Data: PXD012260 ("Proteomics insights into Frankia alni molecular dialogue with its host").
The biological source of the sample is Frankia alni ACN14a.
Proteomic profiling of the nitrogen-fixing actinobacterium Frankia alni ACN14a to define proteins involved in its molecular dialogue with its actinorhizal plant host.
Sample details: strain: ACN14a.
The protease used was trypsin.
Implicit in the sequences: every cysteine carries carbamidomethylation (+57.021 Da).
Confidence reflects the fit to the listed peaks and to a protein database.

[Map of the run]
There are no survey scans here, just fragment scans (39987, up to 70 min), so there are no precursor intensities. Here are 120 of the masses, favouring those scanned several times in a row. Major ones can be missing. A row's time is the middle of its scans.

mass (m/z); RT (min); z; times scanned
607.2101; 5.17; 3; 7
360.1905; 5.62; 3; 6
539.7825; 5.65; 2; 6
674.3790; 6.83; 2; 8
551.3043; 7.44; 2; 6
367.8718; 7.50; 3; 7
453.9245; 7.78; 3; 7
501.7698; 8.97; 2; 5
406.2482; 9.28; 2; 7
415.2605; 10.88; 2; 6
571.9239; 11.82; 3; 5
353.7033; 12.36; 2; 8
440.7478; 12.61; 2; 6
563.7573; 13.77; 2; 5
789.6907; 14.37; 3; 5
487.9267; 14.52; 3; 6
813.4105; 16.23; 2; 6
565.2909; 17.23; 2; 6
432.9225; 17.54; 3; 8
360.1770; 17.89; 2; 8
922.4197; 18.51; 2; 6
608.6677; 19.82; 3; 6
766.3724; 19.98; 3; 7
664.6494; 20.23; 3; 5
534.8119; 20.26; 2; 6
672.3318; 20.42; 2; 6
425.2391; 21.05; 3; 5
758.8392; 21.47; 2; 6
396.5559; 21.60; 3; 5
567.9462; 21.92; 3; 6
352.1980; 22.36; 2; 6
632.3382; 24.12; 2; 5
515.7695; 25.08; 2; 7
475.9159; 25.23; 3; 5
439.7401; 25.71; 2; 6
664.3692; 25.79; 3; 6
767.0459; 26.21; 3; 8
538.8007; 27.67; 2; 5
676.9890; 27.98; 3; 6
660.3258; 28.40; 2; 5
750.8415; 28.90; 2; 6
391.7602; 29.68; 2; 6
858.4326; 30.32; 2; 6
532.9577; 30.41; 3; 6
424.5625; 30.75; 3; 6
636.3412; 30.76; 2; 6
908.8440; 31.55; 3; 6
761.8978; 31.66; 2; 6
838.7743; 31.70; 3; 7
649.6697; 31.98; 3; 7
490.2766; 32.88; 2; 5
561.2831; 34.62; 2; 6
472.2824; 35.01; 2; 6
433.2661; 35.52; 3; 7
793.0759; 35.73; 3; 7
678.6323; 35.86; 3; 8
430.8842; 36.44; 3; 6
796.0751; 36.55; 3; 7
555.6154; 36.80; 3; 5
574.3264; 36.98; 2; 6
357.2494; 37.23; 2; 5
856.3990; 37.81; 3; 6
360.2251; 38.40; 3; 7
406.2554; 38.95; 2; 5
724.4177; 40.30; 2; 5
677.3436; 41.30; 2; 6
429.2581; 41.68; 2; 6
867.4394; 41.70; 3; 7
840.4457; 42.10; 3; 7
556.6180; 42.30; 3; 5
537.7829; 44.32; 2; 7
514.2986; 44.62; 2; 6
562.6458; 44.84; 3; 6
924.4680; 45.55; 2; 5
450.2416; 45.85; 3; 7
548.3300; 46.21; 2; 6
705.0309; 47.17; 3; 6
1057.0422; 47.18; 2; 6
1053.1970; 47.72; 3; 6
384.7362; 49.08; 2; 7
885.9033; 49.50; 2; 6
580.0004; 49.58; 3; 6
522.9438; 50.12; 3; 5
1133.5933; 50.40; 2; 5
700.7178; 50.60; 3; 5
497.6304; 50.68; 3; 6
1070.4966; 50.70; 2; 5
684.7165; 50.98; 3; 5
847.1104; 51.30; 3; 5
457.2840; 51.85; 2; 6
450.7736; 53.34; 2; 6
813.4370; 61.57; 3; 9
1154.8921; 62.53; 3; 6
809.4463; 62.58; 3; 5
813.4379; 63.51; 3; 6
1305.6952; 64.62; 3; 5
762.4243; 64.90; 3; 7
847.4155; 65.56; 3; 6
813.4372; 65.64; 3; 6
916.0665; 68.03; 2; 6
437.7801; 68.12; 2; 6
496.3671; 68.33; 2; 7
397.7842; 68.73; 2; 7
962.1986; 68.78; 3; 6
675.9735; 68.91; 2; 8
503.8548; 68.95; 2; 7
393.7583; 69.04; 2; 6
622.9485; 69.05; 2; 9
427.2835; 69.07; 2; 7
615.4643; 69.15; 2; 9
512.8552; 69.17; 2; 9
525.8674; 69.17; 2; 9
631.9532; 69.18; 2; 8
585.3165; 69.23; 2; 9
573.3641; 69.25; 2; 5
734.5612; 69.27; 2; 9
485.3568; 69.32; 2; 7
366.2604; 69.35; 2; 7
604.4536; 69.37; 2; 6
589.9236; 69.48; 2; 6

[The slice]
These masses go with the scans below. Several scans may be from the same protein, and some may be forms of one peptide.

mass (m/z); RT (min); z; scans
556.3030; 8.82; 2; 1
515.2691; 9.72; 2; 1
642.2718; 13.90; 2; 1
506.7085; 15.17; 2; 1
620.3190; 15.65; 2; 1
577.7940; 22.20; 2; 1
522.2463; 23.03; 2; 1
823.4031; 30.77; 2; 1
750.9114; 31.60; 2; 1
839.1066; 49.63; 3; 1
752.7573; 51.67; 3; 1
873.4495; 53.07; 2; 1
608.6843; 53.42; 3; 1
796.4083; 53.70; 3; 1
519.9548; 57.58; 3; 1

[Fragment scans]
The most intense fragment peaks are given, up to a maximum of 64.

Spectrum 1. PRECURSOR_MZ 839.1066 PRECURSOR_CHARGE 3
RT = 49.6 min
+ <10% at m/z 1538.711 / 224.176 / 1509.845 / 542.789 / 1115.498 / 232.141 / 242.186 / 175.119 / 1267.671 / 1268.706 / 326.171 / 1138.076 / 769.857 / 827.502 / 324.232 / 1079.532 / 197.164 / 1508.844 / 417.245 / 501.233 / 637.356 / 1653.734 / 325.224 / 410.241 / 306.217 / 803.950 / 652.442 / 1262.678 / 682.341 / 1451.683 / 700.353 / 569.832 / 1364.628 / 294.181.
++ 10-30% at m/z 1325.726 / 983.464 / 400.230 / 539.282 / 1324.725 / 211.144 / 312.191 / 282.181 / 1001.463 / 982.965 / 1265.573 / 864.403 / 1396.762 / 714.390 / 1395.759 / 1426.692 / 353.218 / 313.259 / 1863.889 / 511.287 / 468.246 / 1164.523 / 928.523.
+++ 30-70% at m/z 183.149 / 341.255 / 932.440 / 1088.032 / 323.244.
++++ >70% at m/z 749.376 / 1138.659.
Annotated peaks: {"y(6)": 749.376, "b(3)": 341.255, "y(16)^2": 932.440, "y(19)^2": 1088.032, "b(3)-H2O": 323.244, "y(17)^2 iso1": 983.464, "b(4)-NH3^2": 211.144, "int PIT": 312.191, "y(8)": 1001.463, "y(17)^2": 982.965, "y(10)": 1265.573, "y(7)": 864.403, "a(3)": 313.259, "y(9)": 1164.523, "y(13)": 1538.711, "b(2)-H2O": 224.176, "y(2)": 232.141, "b(2)": 242.186, "y(1)": 175.119, "int PID": 326.171, "y(13)^2": 769.857, "b(3)-NH3": 324.232, "y(8)^2": 501.233, "int PITPID": 637.356, "y(14)": 1653.734, "b(6)": 652.442, "y(12)": 1451.683, "int PIT-H2O": 294.181}
Proposed sequence: KLVPITPIDSSVTYHDPCFLGR
Est. probability: 0.99
Another precursor seems to contribute: APLAGEPLTISNIPAGR (2+, m/z 838.97): b(3) 282.181, b(4) 353.218, y(4) 400.230, b(5) 410.241, b(6) 539.282, y(7) 714.390, y(9) 928.523, y(11) 1138.659, y(13) 1324.725, y(14) 1395.759, y(15) 1508.844

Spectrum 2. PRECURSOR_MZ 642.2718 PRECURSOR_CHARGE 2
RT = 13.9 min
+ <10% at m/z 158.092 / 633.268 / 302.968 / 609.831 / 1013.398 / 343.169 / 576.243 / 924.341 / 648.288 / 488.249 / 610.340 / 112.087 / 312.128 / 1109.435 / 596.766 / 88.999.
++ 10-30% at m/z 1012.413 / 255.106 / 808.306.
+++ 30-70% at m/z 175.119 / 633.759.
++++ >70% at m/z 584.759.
Annotated peaks: {"y(11)^2": 584.759, "y(1)": 175.119, "precursor-NH3^2": 633.759, "y(10)": 1012.413, "b(2)-NH3": 255.106, "y(8)": 808.306, "y(1)-NH3": 158.092, "precursor-H2O^2": 633.268, "y(4)-NH3": 343.169, "y(11)-NH3^2": 576.243, "b(8)": 924.341, "y(7)": 648.288, "y(6)": 488.249, "immonium R-NH3": 112.087, "b(3)-NH3": 312.128, "b(11)": 1109.435}
Proposed sequence: DRGFCCGAGGAR
Est. probability: 0.99

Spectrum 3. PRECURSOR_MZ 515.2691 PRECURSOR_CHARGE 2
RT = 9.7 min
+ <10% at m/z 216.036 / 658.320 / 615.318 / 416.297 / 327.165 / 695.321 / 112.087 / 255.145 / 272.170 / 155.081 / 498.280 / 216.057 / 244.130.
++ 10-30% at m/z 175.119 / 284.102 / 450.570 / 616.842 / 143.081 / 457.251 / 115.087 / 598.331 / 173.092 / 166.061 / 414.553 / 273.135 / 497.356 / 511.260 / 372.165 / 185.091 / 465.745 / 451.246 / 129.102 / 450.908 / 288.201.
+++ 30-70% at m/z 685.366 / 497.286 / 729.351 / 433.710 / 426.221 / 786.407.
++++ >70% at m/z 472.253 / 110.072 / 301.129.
Annotated peaks: {"y(6)": 685.366, "y(4)": 497.286, "y(7)": 786.407, "y(1)": 175.119, "b(2)": 143.081, "a(2)": 115.087, "y(5)": 598.331, "b(4)-H2O": 327.165, "immonium R-NH3": 112.087, "y(2)-NH3": 255.145, "y(2)": 272.170, "b(3)": 244.130}
Proposed sequence: AATTSTPQPR
Est. probability: 0.99

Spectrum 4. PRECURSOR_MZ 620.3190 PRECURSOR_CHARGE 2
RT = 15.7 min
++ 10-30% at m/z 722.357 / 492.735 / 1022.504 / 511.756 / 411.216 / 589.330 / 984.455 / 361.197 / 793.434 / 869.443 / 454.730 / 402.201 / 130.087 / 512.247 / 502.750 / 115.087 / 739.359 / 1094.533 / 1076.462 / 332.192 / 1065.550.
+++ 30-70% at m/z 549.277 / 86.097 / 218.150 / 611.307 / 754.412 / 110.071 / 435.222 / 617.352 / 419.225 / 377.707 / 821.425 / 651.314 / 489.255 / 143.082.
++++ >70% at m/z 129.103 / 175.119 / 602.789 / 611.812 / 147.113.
Annotated peaks: {"y(1)": 175.119, "precursor-NH3^2": 611.812, "y(8)^2": 549.277, "immonium L/I": 86.097, "precursor-H2O^2": 611.307, "y(5)": 754.412, "immonium H": 110.071, "y(6)^2": 435.222, "y(4)": 617.352, "y(5)^2": 377.707, "y(3)": 489.255, "b(2)": 143.082, "y(7)^2": 492.735, "y(7)": 984.455, "y(2)": 361.197, "y(6)": 869.443, "a(2)": 115.087}
Proposed sequence: AALDDHKQWR
Est. probability: 0.90
Another precursor seems to contribute: HRIEDAVSNAK (2+, m/z 620.32): y(1) 147.113, y(2) 218.150, y(3) 332.192, y(4) 419.225, y(6) 589.330, b(6) 722.357, b(7) 821.425, b(9) 1022.504

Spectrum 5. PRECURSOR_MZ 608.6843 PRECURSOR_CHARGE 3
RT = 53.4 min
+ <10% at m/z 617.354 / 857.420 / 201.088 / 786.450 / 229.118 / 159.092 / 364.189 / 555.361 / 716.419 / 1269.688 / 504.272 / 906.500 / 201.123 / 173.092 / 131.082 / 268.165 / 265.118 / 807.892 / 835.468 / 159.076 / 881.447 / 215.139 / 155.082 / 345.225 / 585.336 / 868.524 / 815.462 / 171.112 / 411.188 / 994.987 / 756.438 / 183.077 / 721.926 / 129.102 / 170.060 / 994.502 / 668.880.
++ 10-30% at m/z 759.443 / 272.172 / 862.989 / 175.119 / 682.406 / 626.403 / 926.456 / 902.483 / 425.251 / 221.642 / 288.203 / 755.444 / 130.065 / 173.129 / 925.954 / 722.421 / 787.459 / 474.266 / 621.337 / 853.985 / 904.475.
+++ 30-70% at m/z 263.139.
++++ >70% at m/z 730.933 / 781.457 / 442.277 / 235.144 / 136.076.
Annotated peaks: {"y(13)^2": 730.933, "y(14)^2": 781.457, "y(4)": 442.277, "a(2)": 235.144, "immonium Y": 136.076, "b(2)": 263.139, "y(15)^2": 862.989, "y(1)": 175.119, "y(12)^2": 682.406, "y(6)": 626.403, "y(4)-NH3": 425.251, "y(4)^2": 221.642, "y(2)": 288.203, "y(7)": 755.444, "y(13)-NH3^2": 722.421, "y(15)-H2O^2": 853.985, "int EA": 201.088, "b(3)": 364.189, "y(5)": 555.361, "b(11)": 1269.688, "int EA-CO": 173.092, "int IPG": 268.165, "int YT": 265.118, "int PG": 155.082, "y(3)": 345.225, "y(8)": 868.524, "int GI": 171.112, "int EA-H2O": 183.077, "y(13)-H2O^2": 721.926}
Proposed sequence: VYTPPREILEAIPGIR
Est. probability: 0.99

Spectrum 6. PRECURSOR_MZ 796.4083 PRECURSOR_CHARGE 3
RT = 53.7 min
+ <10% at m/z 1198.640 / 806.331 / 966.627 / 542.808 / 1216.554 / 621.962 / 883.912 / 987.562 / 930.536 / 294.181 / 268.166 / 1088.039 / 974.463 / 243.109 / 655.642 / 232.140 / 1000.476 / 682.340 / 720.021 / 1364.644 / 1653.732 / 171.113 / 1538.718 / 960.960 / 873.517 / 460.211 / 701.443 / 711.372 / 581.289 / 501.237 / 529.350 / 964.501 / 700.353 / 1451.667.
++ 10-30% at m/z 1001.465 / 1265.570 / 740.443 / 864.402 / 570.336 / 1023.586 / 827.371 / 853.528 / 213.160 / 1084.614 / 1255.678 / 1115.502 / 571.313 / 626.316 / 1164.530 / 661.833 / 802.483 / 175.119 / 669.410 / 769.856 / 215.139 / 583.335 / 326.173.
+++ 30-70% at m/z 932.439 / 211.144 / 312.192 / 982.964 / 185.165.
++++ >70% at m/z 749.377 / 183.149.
Compared with scan 1, the neutral mass is about 128.09 Da lighter. Shared peaks include scan 1's y(10), y(12), y(13), y(13)^2, y(14), y(16)^2, y(17)^2 and y(19)^2. Moved by the same mass: scan 1's b(3) to 213.160 (b(2) here).
Annotated peaks: {"y(6)": 749.377, "int PI-CO": 183.149, "y(16)^2": 932.439, "int PI": 211.144, "int PIT": 312.192, "y(17)^2": 982.964, "a(2)": 185.165, "y(8)": 1001.465, "y(10)": 1265.570, "y(7)": 864.402, "y(14)^2": 827.371, "b(2)": 213.160, "y(9)": 1164.530, "y(1)": 175.119, "y(13)^2": 769.856, "int IT": 215.139, "int PID": 326.173, "y(15)^2": 883.912, "int PIT-H2O": 294.181, "y(19)^2": 1088.039, "y(2)": 232.140, "y(11)": 1364.644, "y(14)": 1653.732, "int LG": 171.113, "y(13)": 1538.718, "y(8)^2": 501.237, "y(12)": 1451.667}
Proposed sequence: LVPITPIDSSVTYHDPCFLGR
Est. probability: 0.99

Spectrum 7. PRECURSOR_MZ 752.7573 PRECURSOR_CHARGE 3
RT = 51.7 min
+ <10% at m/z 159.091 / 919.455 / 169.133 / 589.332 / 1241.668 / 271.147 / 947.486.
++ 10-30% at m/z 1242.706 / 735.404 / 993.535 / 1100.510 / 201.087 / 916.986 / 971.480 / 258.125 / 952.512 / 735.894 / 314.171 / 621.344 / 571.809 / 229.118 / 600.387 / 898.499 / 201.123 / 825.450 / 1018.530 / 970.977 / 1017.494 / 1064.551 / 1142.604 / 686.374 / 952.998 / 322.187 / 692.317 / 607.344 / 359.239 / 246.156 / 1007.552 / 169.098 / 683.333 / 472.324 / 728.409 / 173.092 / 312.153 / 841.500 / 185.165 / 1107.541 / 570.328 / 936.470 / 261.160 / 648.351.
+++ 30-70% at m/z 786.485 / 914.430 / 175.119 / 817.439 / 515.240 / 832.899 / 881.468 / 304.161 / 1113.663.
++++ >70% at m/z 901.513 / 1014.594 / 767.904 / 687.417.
Annotated peaks: {"y(8)": 901.513, "y(9)": 1014.594, "y(6)": 687.417, "y(7)": 786.485, "y(1)": 175.119, "y(10)": 1113.663, "y(11)": 1242.706, "b(14)^2": 735.404, "b(12)^2": 621.344, "b(11)^2": 571.809, "y(5)": 600.387, "b(11)": 1142.604, "y(3)": 359.239, "y(2)": 246.156, "y(19)^2": 1007.552, "y(4)": 472.324, "b(6)": 570.328, "y(18)^3": 648.351, "b(12)": 1241.668}
Proposed sequence: KLAGEAKESVEVLDVSQLLAR with an M+1 precursor
Est. probability: 0.99

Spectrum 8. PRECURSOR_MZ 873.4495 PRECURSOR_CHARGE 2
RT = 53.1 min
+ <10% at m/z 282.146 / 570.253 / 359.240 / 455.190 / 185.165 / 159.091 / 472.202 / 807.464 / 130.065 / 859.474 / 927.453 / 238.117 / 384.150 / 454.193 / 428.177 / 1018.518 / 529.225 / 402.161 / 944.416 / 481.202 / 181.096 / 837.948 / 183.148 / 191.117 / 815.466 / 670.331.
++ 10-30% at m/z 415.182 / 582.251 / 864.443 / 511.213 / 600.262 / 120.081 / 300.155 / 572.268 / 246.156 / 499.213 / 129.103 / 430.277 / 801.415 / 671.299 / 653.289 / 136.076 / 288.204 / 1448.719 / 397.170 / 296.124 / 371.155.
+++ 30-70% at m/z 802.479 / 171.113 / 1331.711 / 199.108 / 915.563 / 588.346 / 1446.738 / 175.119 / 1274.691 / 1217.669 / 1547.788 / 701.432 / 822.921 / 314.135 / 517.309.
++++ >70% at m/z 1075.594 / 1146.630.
Annotated peaks: {"y(10)": 1075.594, "y(11)": 1146.630, "y(8)": 802.479, "a(2)": 171.113, "y(14)": 1331.711, "b(2)": 199.108, "y(9)": 915.563, "y(6)": 588.346, "y(15)": 1446.738, "y(1)": 175.119, "y(13)": 1274.691, "y(12)": 1217.669, "y(16)": 1547.788, "y(7)": 701.432, "y(17)^2": 822.921, "int PTD": 314.135, "y(5)": 517.309, "b(4)": 415.182, "b(7)-H2O": 582.251, "precursor-H2O^2": 864.443, "b(6)-H2O": 511.213, "b(7)": 600.262, "b(3)": 300.155, "a(7)": 572.268, "y(2)": 246.156, "int PTDGGA": 499.213, "y(4)": 430.277, "b(8)": 671.299, "b(8)-H2O": 653.289, "b(4)-H2O": 397.170, "int PTD-H2O": 296.124, "int PTDG": 371.155, "b(3)-H2O": 282.146, "y(3)": 359.240, "b(5)": 472.202, "b(5)-H2O": 454.193, "int PTDGG": 428.177, "b(6)": 529.225, "b(10)": 944.416, "b(2)-H2O": 181.096}
Proposed sequence: TPTDGGAACLTLASALAR
Est. probability: 0.99

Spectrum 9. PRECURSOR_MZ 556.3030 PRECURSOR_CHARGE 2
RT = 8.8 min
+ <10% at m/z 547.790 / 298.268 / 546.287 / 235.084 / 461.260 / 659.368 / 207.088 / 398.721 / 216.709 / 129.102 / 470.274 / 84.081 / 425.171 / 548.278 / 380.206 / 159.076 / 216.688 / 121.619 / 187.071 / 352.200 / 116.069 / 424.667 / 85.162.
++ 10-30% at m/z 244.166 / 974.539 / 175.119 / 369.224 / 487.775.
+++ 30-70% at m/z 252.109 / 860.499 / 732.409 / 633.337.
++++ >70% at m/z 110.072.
Annotated peaks: {"immonium H": 110.072, "b(2)": 252.109, "y(7)": 860.499, "y(6)": 732.409, "y(5)": 633.337, "y(8)": 974.539, "y(1)": 175.119, "y(3)": 369.224, "y(8)^2": 487.775, "precursor-NH3^2": 547.790, "b(2)-NH3": 235.084, "b(4)-H2O": 461.260, "y(4)": 470.274, "immonium K-NH3": 84.081, "b(3)": 380.206, "y(3)-NH3": 352.200}
Proposed sequence: HNKVYTPPR
Est. probability: 0.99

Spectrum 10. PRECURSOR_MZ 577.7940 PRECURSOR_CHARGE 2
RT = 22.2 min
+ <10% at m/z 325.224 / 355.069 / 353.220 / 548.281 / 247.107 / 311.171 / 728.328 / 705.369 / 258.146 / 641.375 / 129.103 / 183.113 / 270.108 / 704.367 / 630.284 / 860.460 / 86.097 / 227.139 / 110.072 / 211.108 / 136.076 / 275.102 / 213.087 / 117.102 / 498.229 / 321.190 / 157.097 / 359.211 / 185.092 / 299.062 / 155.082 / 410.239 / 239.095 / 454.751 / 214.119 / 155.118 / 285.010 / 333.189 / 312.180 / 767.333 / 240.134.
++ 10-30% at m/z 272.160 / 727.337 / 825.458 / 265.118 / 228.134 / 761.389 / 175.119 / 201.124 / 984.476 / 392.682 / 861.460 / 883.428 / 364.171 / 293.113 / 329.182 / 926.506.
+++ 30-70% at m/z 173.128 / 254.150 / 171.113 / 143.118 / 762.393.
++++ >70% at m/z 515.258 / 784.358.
Annotated peaks: {"y(4)": 515.258, "y(7)": 784.358, "int VT-CO": 173.128, "b(3)-H2O": 254.150, "b(2)": 171.113, "a(2)": 143.118, "b(3)": 272.160, "y(6)": 727.337, "y(1)": 175.119, "int VT": 201.124, "y(9)": 984.476, "y(7)^2": 392.682, "y(8)": 883.428, "y(6)^2": 364.171, "b(4)-H2O": 353.220, "int TVG": 258.146, "int VG-CO": 129.103, "int VT-H2O": 183.113, "int GPD": 270.108, "y(5)": 630.284, "int PD": 213.087, "y(4)-NH3": 498.229, "int VG": 157.097, "int PD-CO": 185.092, "int GP": 155.082, "b(5)-H2O": 410.239, "y(7)-NH3": 767.333, "int TVG-H2O": 240.134}
Proposed sequence: AVTVGPDPNER
Est. probability: 0.99
Another precursor seems to contribute: EYVGGVNTGTR (2+, m/z 576.79): b(2) 293.113, y(3) 333.189, y(5) 548.281, y(7) 704.367, y(8) 761.389, y(9) 860.460

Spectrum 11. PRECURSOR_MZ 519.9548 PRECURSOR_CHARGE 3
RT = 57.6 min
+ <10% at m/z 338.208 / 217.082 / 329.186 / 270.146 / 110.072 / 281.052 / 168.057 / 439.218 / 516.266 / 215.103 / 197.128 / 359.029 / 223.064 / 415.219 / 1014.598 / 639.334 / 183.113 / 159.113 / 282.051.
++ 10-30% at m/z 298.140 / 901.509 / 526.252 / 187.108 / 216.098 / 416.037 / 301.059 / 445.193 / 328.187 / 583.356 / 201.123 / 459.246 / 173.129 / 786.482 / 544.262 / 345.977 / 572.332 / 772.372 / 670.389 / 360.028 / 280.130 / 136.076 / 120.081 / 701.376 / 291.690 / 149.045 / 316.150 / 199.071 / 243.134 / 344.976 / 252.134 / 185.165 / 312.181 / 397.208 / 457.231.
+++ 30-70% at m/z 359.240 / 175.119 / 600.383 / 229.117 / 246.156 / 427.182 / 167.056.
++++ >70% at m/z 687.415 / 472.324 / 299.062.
Annotated peaks: {"y(6)": 687.415, "y(4)": 472.324, "y(3)": 359.240, "y(1)": 175.119, "y(5)": 600.383, "int VE": 229.117, "y(2)": 246.156, "b(4)-H2O": 427.182, "b(3)-H2O": 298.140, "y(8)": 901.509, "b(5)-H2O": 526.252, "int SV": 187.108, "int SQ": 216.098, "b(4)": 445.193, "int VEV": 328.187, "y(5)-NH3": 583.356, "int VE-CO": 201.123, "y(7)": 786.482, "b(5)": 544.262, "b(7)": 772.372, "y(6)-NH3": 670.389, "b(3)": 316.150, "b(2)-H2O": 199.071, "int EVLD": 457.231, "b(2)": 217.082, "a(5)": 516.266, "int DV": 215.103, "int SVEV": 415.219, "y(9)": 1014.598, "b(6)-H2O": 639.334, "int SV-CO": 159.113}
Proposed sequence: ESVEVLDVSQLLAR
Est. probability: 0.99

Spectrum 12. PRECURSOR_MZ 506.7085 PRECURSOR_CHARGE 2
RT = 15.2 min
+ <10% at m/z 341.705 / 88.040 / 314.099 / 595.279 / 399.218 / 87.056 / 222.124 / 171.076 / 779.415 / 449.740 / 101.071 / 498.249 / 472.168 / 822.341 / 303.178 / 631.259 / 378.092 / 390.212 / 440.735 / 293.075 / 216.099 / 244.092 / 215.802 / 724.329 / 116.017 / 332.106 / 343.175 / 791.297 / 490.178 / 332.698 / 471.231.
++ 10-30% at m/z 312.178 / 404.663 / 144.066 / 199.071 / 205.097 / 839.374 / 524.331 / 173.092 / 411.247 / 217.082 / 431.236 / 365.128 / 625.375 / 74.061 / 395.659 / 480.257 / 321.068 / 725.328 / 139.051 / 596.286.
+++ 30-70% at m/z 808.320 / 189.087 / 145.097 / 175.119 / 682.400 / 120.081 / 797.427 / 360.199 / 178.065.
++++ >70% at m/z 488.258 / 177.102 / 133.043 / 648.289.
Compared with scan 2, the neutral mass is about 271.13 Da lighter. The peaks in common include scan 2's y(1), y(6), y(7) and y(8).
Annotated peaks: {"y(6)": 488.258, "a(2)": 177.102, "immonium C(cam)": 133.043, "y(7)": 648.289, "y(8)": 808.320, "y(1)": 175.119, "immonium F": 120.081, "y(4)": 360.199, "y(8)^2": 404.663, "b(2)": 205.097, "y(5)": 431.236, "b(3)": 365.128, "int CC": 321.068, "y(3)": 303.178, "y(7)-NH3": 631.259, "int CCG": 378.092, "int CC-CO": 293.075, "y(4)-NH3": 343.175, "y(8)-NH3": 791.297, "y(6)-NH3": 471.231}
Proposed sequence: GFCCGAGGAR
Est. probability: 0.99
Another precursor seems to contribute: DTDGTLVHR (2+, m/z 507.25): b(2) 217.082, y(2) 312.178, y(3) 411.247, b(5) 490.178, y(4) 524.331, y(5) 625.375, y(6) 682.400, y(7) 797.427

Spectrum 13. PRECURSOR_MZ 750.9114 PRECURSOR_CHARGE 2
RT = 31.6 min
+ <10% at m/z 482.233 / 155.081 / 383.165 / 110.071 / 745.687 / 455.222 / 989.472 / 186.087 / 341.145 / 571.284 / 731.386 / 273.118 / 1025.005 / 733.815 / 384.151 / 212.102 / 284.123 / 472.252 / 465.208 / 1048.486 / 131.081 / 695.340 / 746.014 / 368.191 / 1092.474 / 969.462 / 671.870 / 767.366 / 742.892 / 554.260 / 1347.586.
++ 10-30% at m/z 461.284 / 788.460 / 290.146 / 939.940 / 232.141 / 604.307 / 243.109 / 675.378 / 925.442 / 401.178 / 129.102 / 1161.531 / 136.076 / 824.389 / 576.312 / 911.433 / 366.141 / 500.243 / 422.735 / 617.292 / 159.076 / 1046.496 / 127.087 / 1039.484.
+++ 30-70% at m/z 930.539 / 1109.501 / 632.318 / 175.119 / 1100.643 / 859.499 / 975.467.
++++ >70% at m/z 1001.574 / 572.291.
Annotated peaks: {"y(10)": 1001.574, "y(9)": 930.539, "y(1)": 175.119, "y(11)": 1100.643, "y(8)": 859.499, "y(4)": 461.284, "y(7)": 788.460, "int GGQ": 243.109, "y(6)": 675.378, "b(5)": 401.178, "y(5)": 576.312, "b(6)": 500.243, "b(2)": 159.076, "b(6)-H2O": 482.233, "b(5)-H2O": 383.165, "int GQ": 186.087, "b(7)": 571.284, "b(4)": 273.118, "b(5)-NH3": 384.151, "a(6)": 472.252, "a(2)": 131.081, "b(9)-H2O": 695.340, "y(14)^2": 671.870, "b(7)-NH3": 554.260}
Proposed sequence: SAGGQVAAALVDTGKR
Est. probability: 0.99

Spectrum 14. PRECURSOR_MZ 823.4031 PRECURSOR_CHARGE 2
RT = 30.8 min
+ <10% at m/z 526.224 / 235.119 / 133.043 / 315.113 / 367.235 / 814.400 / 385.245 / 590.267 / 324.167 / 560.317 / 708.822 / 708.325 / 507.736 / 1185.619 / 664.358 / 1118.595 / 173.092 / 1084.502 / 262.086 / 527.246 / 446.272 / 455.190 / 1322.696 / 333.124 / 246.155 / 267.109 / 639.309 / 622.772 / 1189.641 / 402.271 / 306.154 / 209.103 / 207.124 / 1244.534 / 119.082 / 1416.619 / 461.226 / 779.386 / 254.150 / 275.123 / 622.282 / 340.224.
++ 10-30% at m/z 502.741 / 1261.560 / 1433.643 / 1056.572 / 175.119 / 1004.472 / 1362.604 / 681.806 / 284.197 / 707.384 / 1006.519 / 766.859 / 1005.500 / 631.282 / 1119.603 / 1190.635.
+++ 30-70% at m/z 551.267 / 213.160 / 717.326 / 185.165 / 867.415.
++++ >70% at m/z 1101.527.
Annotated peaks: {"y(9)": 1101.527, "y(9)^2": 551.267, "b(2)": 213.160, "y(12)^2": 717.326, "a(2)": 185.165, "y(7)": 867.415, "y(8)^2": 502.741, "y(10)": 1261.560, "y(12)": 1433.643, "y(1)": 175.119, "y(8)": 1004.472, "y(11)": 1362.604, "y(11)^2": 681.806, "b(3)": 284.197, "y(6)": 707.384, "y(13)^2": 766.859, "y(10)^2": 631.282, "int PH": 235.119, "immonium C(cam)": 133.043, "int ATC-H2O": 315.113, "b(4)-H2O": 367.235, "precursor-H2O^2": 814.400, "b(4)": 385.245, "y(5)": 560.317, "y(12)-H2O^2 iso1": 708.822, "y(12)-H2O^2": 708.325, "int AT": 173.092, "y(9)-NH3": 1084.502, "int TC": 262.086, "y(4)": 446.272, "int ATC": 333.124, "y(2)": 246.155, "y(10)-NH3^2": 622.772, "int PH-CO": 207.124, "y(10)-NH3": 1244.534, "y(12)-NH3": 1416.619, "b(7)": 779.386, "y(10)-H2O^2": 622.282}
Proposed sequence: IVATCPHCFNSLAR
Est. probability: 0.99
Another precursor seems to contribute: SVHHEPGSLADIVER (2+, m/z 823.42): b(3) 324.167, b(4) 461.226, b(5) 590.267, y(10) 1056.572, y(11) 1185.619

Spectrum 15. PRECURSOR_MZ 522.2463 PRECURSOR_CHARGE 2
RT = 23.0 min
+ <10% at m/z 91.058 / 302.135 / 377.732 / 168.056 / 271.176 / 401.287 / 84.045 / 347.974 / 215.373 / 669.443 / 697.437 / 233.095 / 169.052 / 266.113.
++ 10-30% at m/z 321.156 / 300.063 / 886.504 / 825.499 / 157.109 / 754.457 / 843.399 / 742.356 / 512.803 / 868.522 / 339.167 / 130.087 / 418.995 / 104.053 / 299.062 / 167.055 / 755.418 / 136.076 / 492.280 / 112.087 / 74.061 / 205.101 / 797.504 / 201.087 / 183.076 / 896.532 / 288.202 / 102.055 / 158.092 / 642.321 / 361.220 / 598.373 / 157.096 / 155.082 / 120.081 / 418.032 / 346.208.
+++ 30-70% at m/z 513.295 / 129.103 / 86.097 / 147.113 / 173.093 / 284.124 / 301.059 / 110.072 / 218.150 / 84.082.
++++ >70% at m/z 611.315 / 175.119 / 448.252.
Annotated peaks: {"y(5)": 611.315, "y(1)": 175.119, "y(4)": 448.252, "a(2)": 173.093, "b(3)-H2O": 284.124, "y(1)-H2O": 157.109, "y(7)": 843.399, "y(6)": 742.356, "immonium M": 104.053, "immonium Y": 136.076, "immonium R-NH3": 112.087, "immonium T": 74.061, "b(2)": 201.087, "b(2)-H2O": 183.076, "a(1)": 102.055, "y(1)-NH3": 158.092, "y(3)": 361.220, "b(3)": 302.135, "immonium E-H2O": 84.045}
Proposed sequence: EATMYSSVR
Est. probability: 0.99
Another precursor seems to contribute: RALLSGVGAAK (2+, m/z 521.82): y(1) 147.113, y(2) 218.150, y(4) 346.208, b(7) 697.437, b(8) 754.457, b(9) 825.499, b(10) 896.532

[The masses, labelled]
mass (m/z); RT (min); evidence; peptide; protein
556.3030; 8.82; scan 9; HNKVYTPPR; 4Fe-4S ferredoxin-type domain-containing protein (Q0RBC7)
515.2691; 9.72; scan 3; AATTSTPQPR; Aldehyde dehydrogenase (Q0RPX8)
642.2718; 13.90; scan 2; DRGFCCGAGGAR; 4Fe-4S ferredoxin-type domain-containing protein (Q0RBC7)
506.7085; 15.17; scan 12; GFCCGAGGAR; 4Fe-4S ferredoxin-type domain-containing protein (Q0RBC7)
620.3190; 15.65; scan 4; AALDDHKQWR; Aldehyde dehydrogenase (Q0RPX8)
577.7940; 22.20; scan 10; AVTVGPDPNER; Aldehyde dehydrogenase (Q0RPX8)
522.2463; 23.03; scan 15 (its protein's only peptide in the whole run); EATMYSSVR; PadR family transcriptional regulator (Q0RMN0) (rests on one peptide)
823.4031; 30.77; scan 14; IVATCPHCFNSLAR; 4Fe-4S ferredoxin-type domain-containing protein (Q0RBC7)
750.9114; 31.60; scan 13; SAGGQVAAALVDTGKR; Aldehyde dehydrogenase (Q0RPX8)
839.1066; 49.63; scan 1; KLVPITPIDSSVTYHDPCFLGR; 4Fe-4S ferredoxin-type domain-containing protein (Q0RBC7)
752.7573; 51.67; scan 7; KLAGEAKESVEVLDVSQLLAR with an M+1 precursor; 4Fe-4S ferredoxin-type domain-containing protein (Q0RBC7)
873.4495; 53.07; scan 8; TPTDGGAACLTLASALAR; Aldehyde dehydrogenase (Q0RPX8)
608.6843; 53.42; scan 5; VYTPPREILEAIPGIR; 4Fe-4S ferredoxin-type domain-containing protein (Q0RBC7)
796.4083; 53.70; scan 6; LVPITPIDSSVTYHDPCFLGR; 4Fe-4S ferredoxin-type domain-containing protein (Q0RBC7)
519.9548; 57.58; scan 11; ESVEVLDVSQLLAR; 4Fe-4S ferredoxin-type domain-containing protein (Q0RBC7)

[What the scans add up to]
- Scans 1, 2, 5, 6, 7, 9, 11, 12 and 14: 9 peptides of 4Fe-4S ferredoxin-type domain-containing protein (FRAAL6636, Q0RBC7). These scans cover residues 552-565, 591-631, 640-651 and 697-717 of its 733 residues.
- Scans 3, 4, 8, 10 and 13: 5 peptides of Aldehyde dehydrogenase (FRAAL1749, Q0RPX8). These scans cover residues 22-31, 103-112, 215-232, 268-283 and 519-529 of its 543 residues.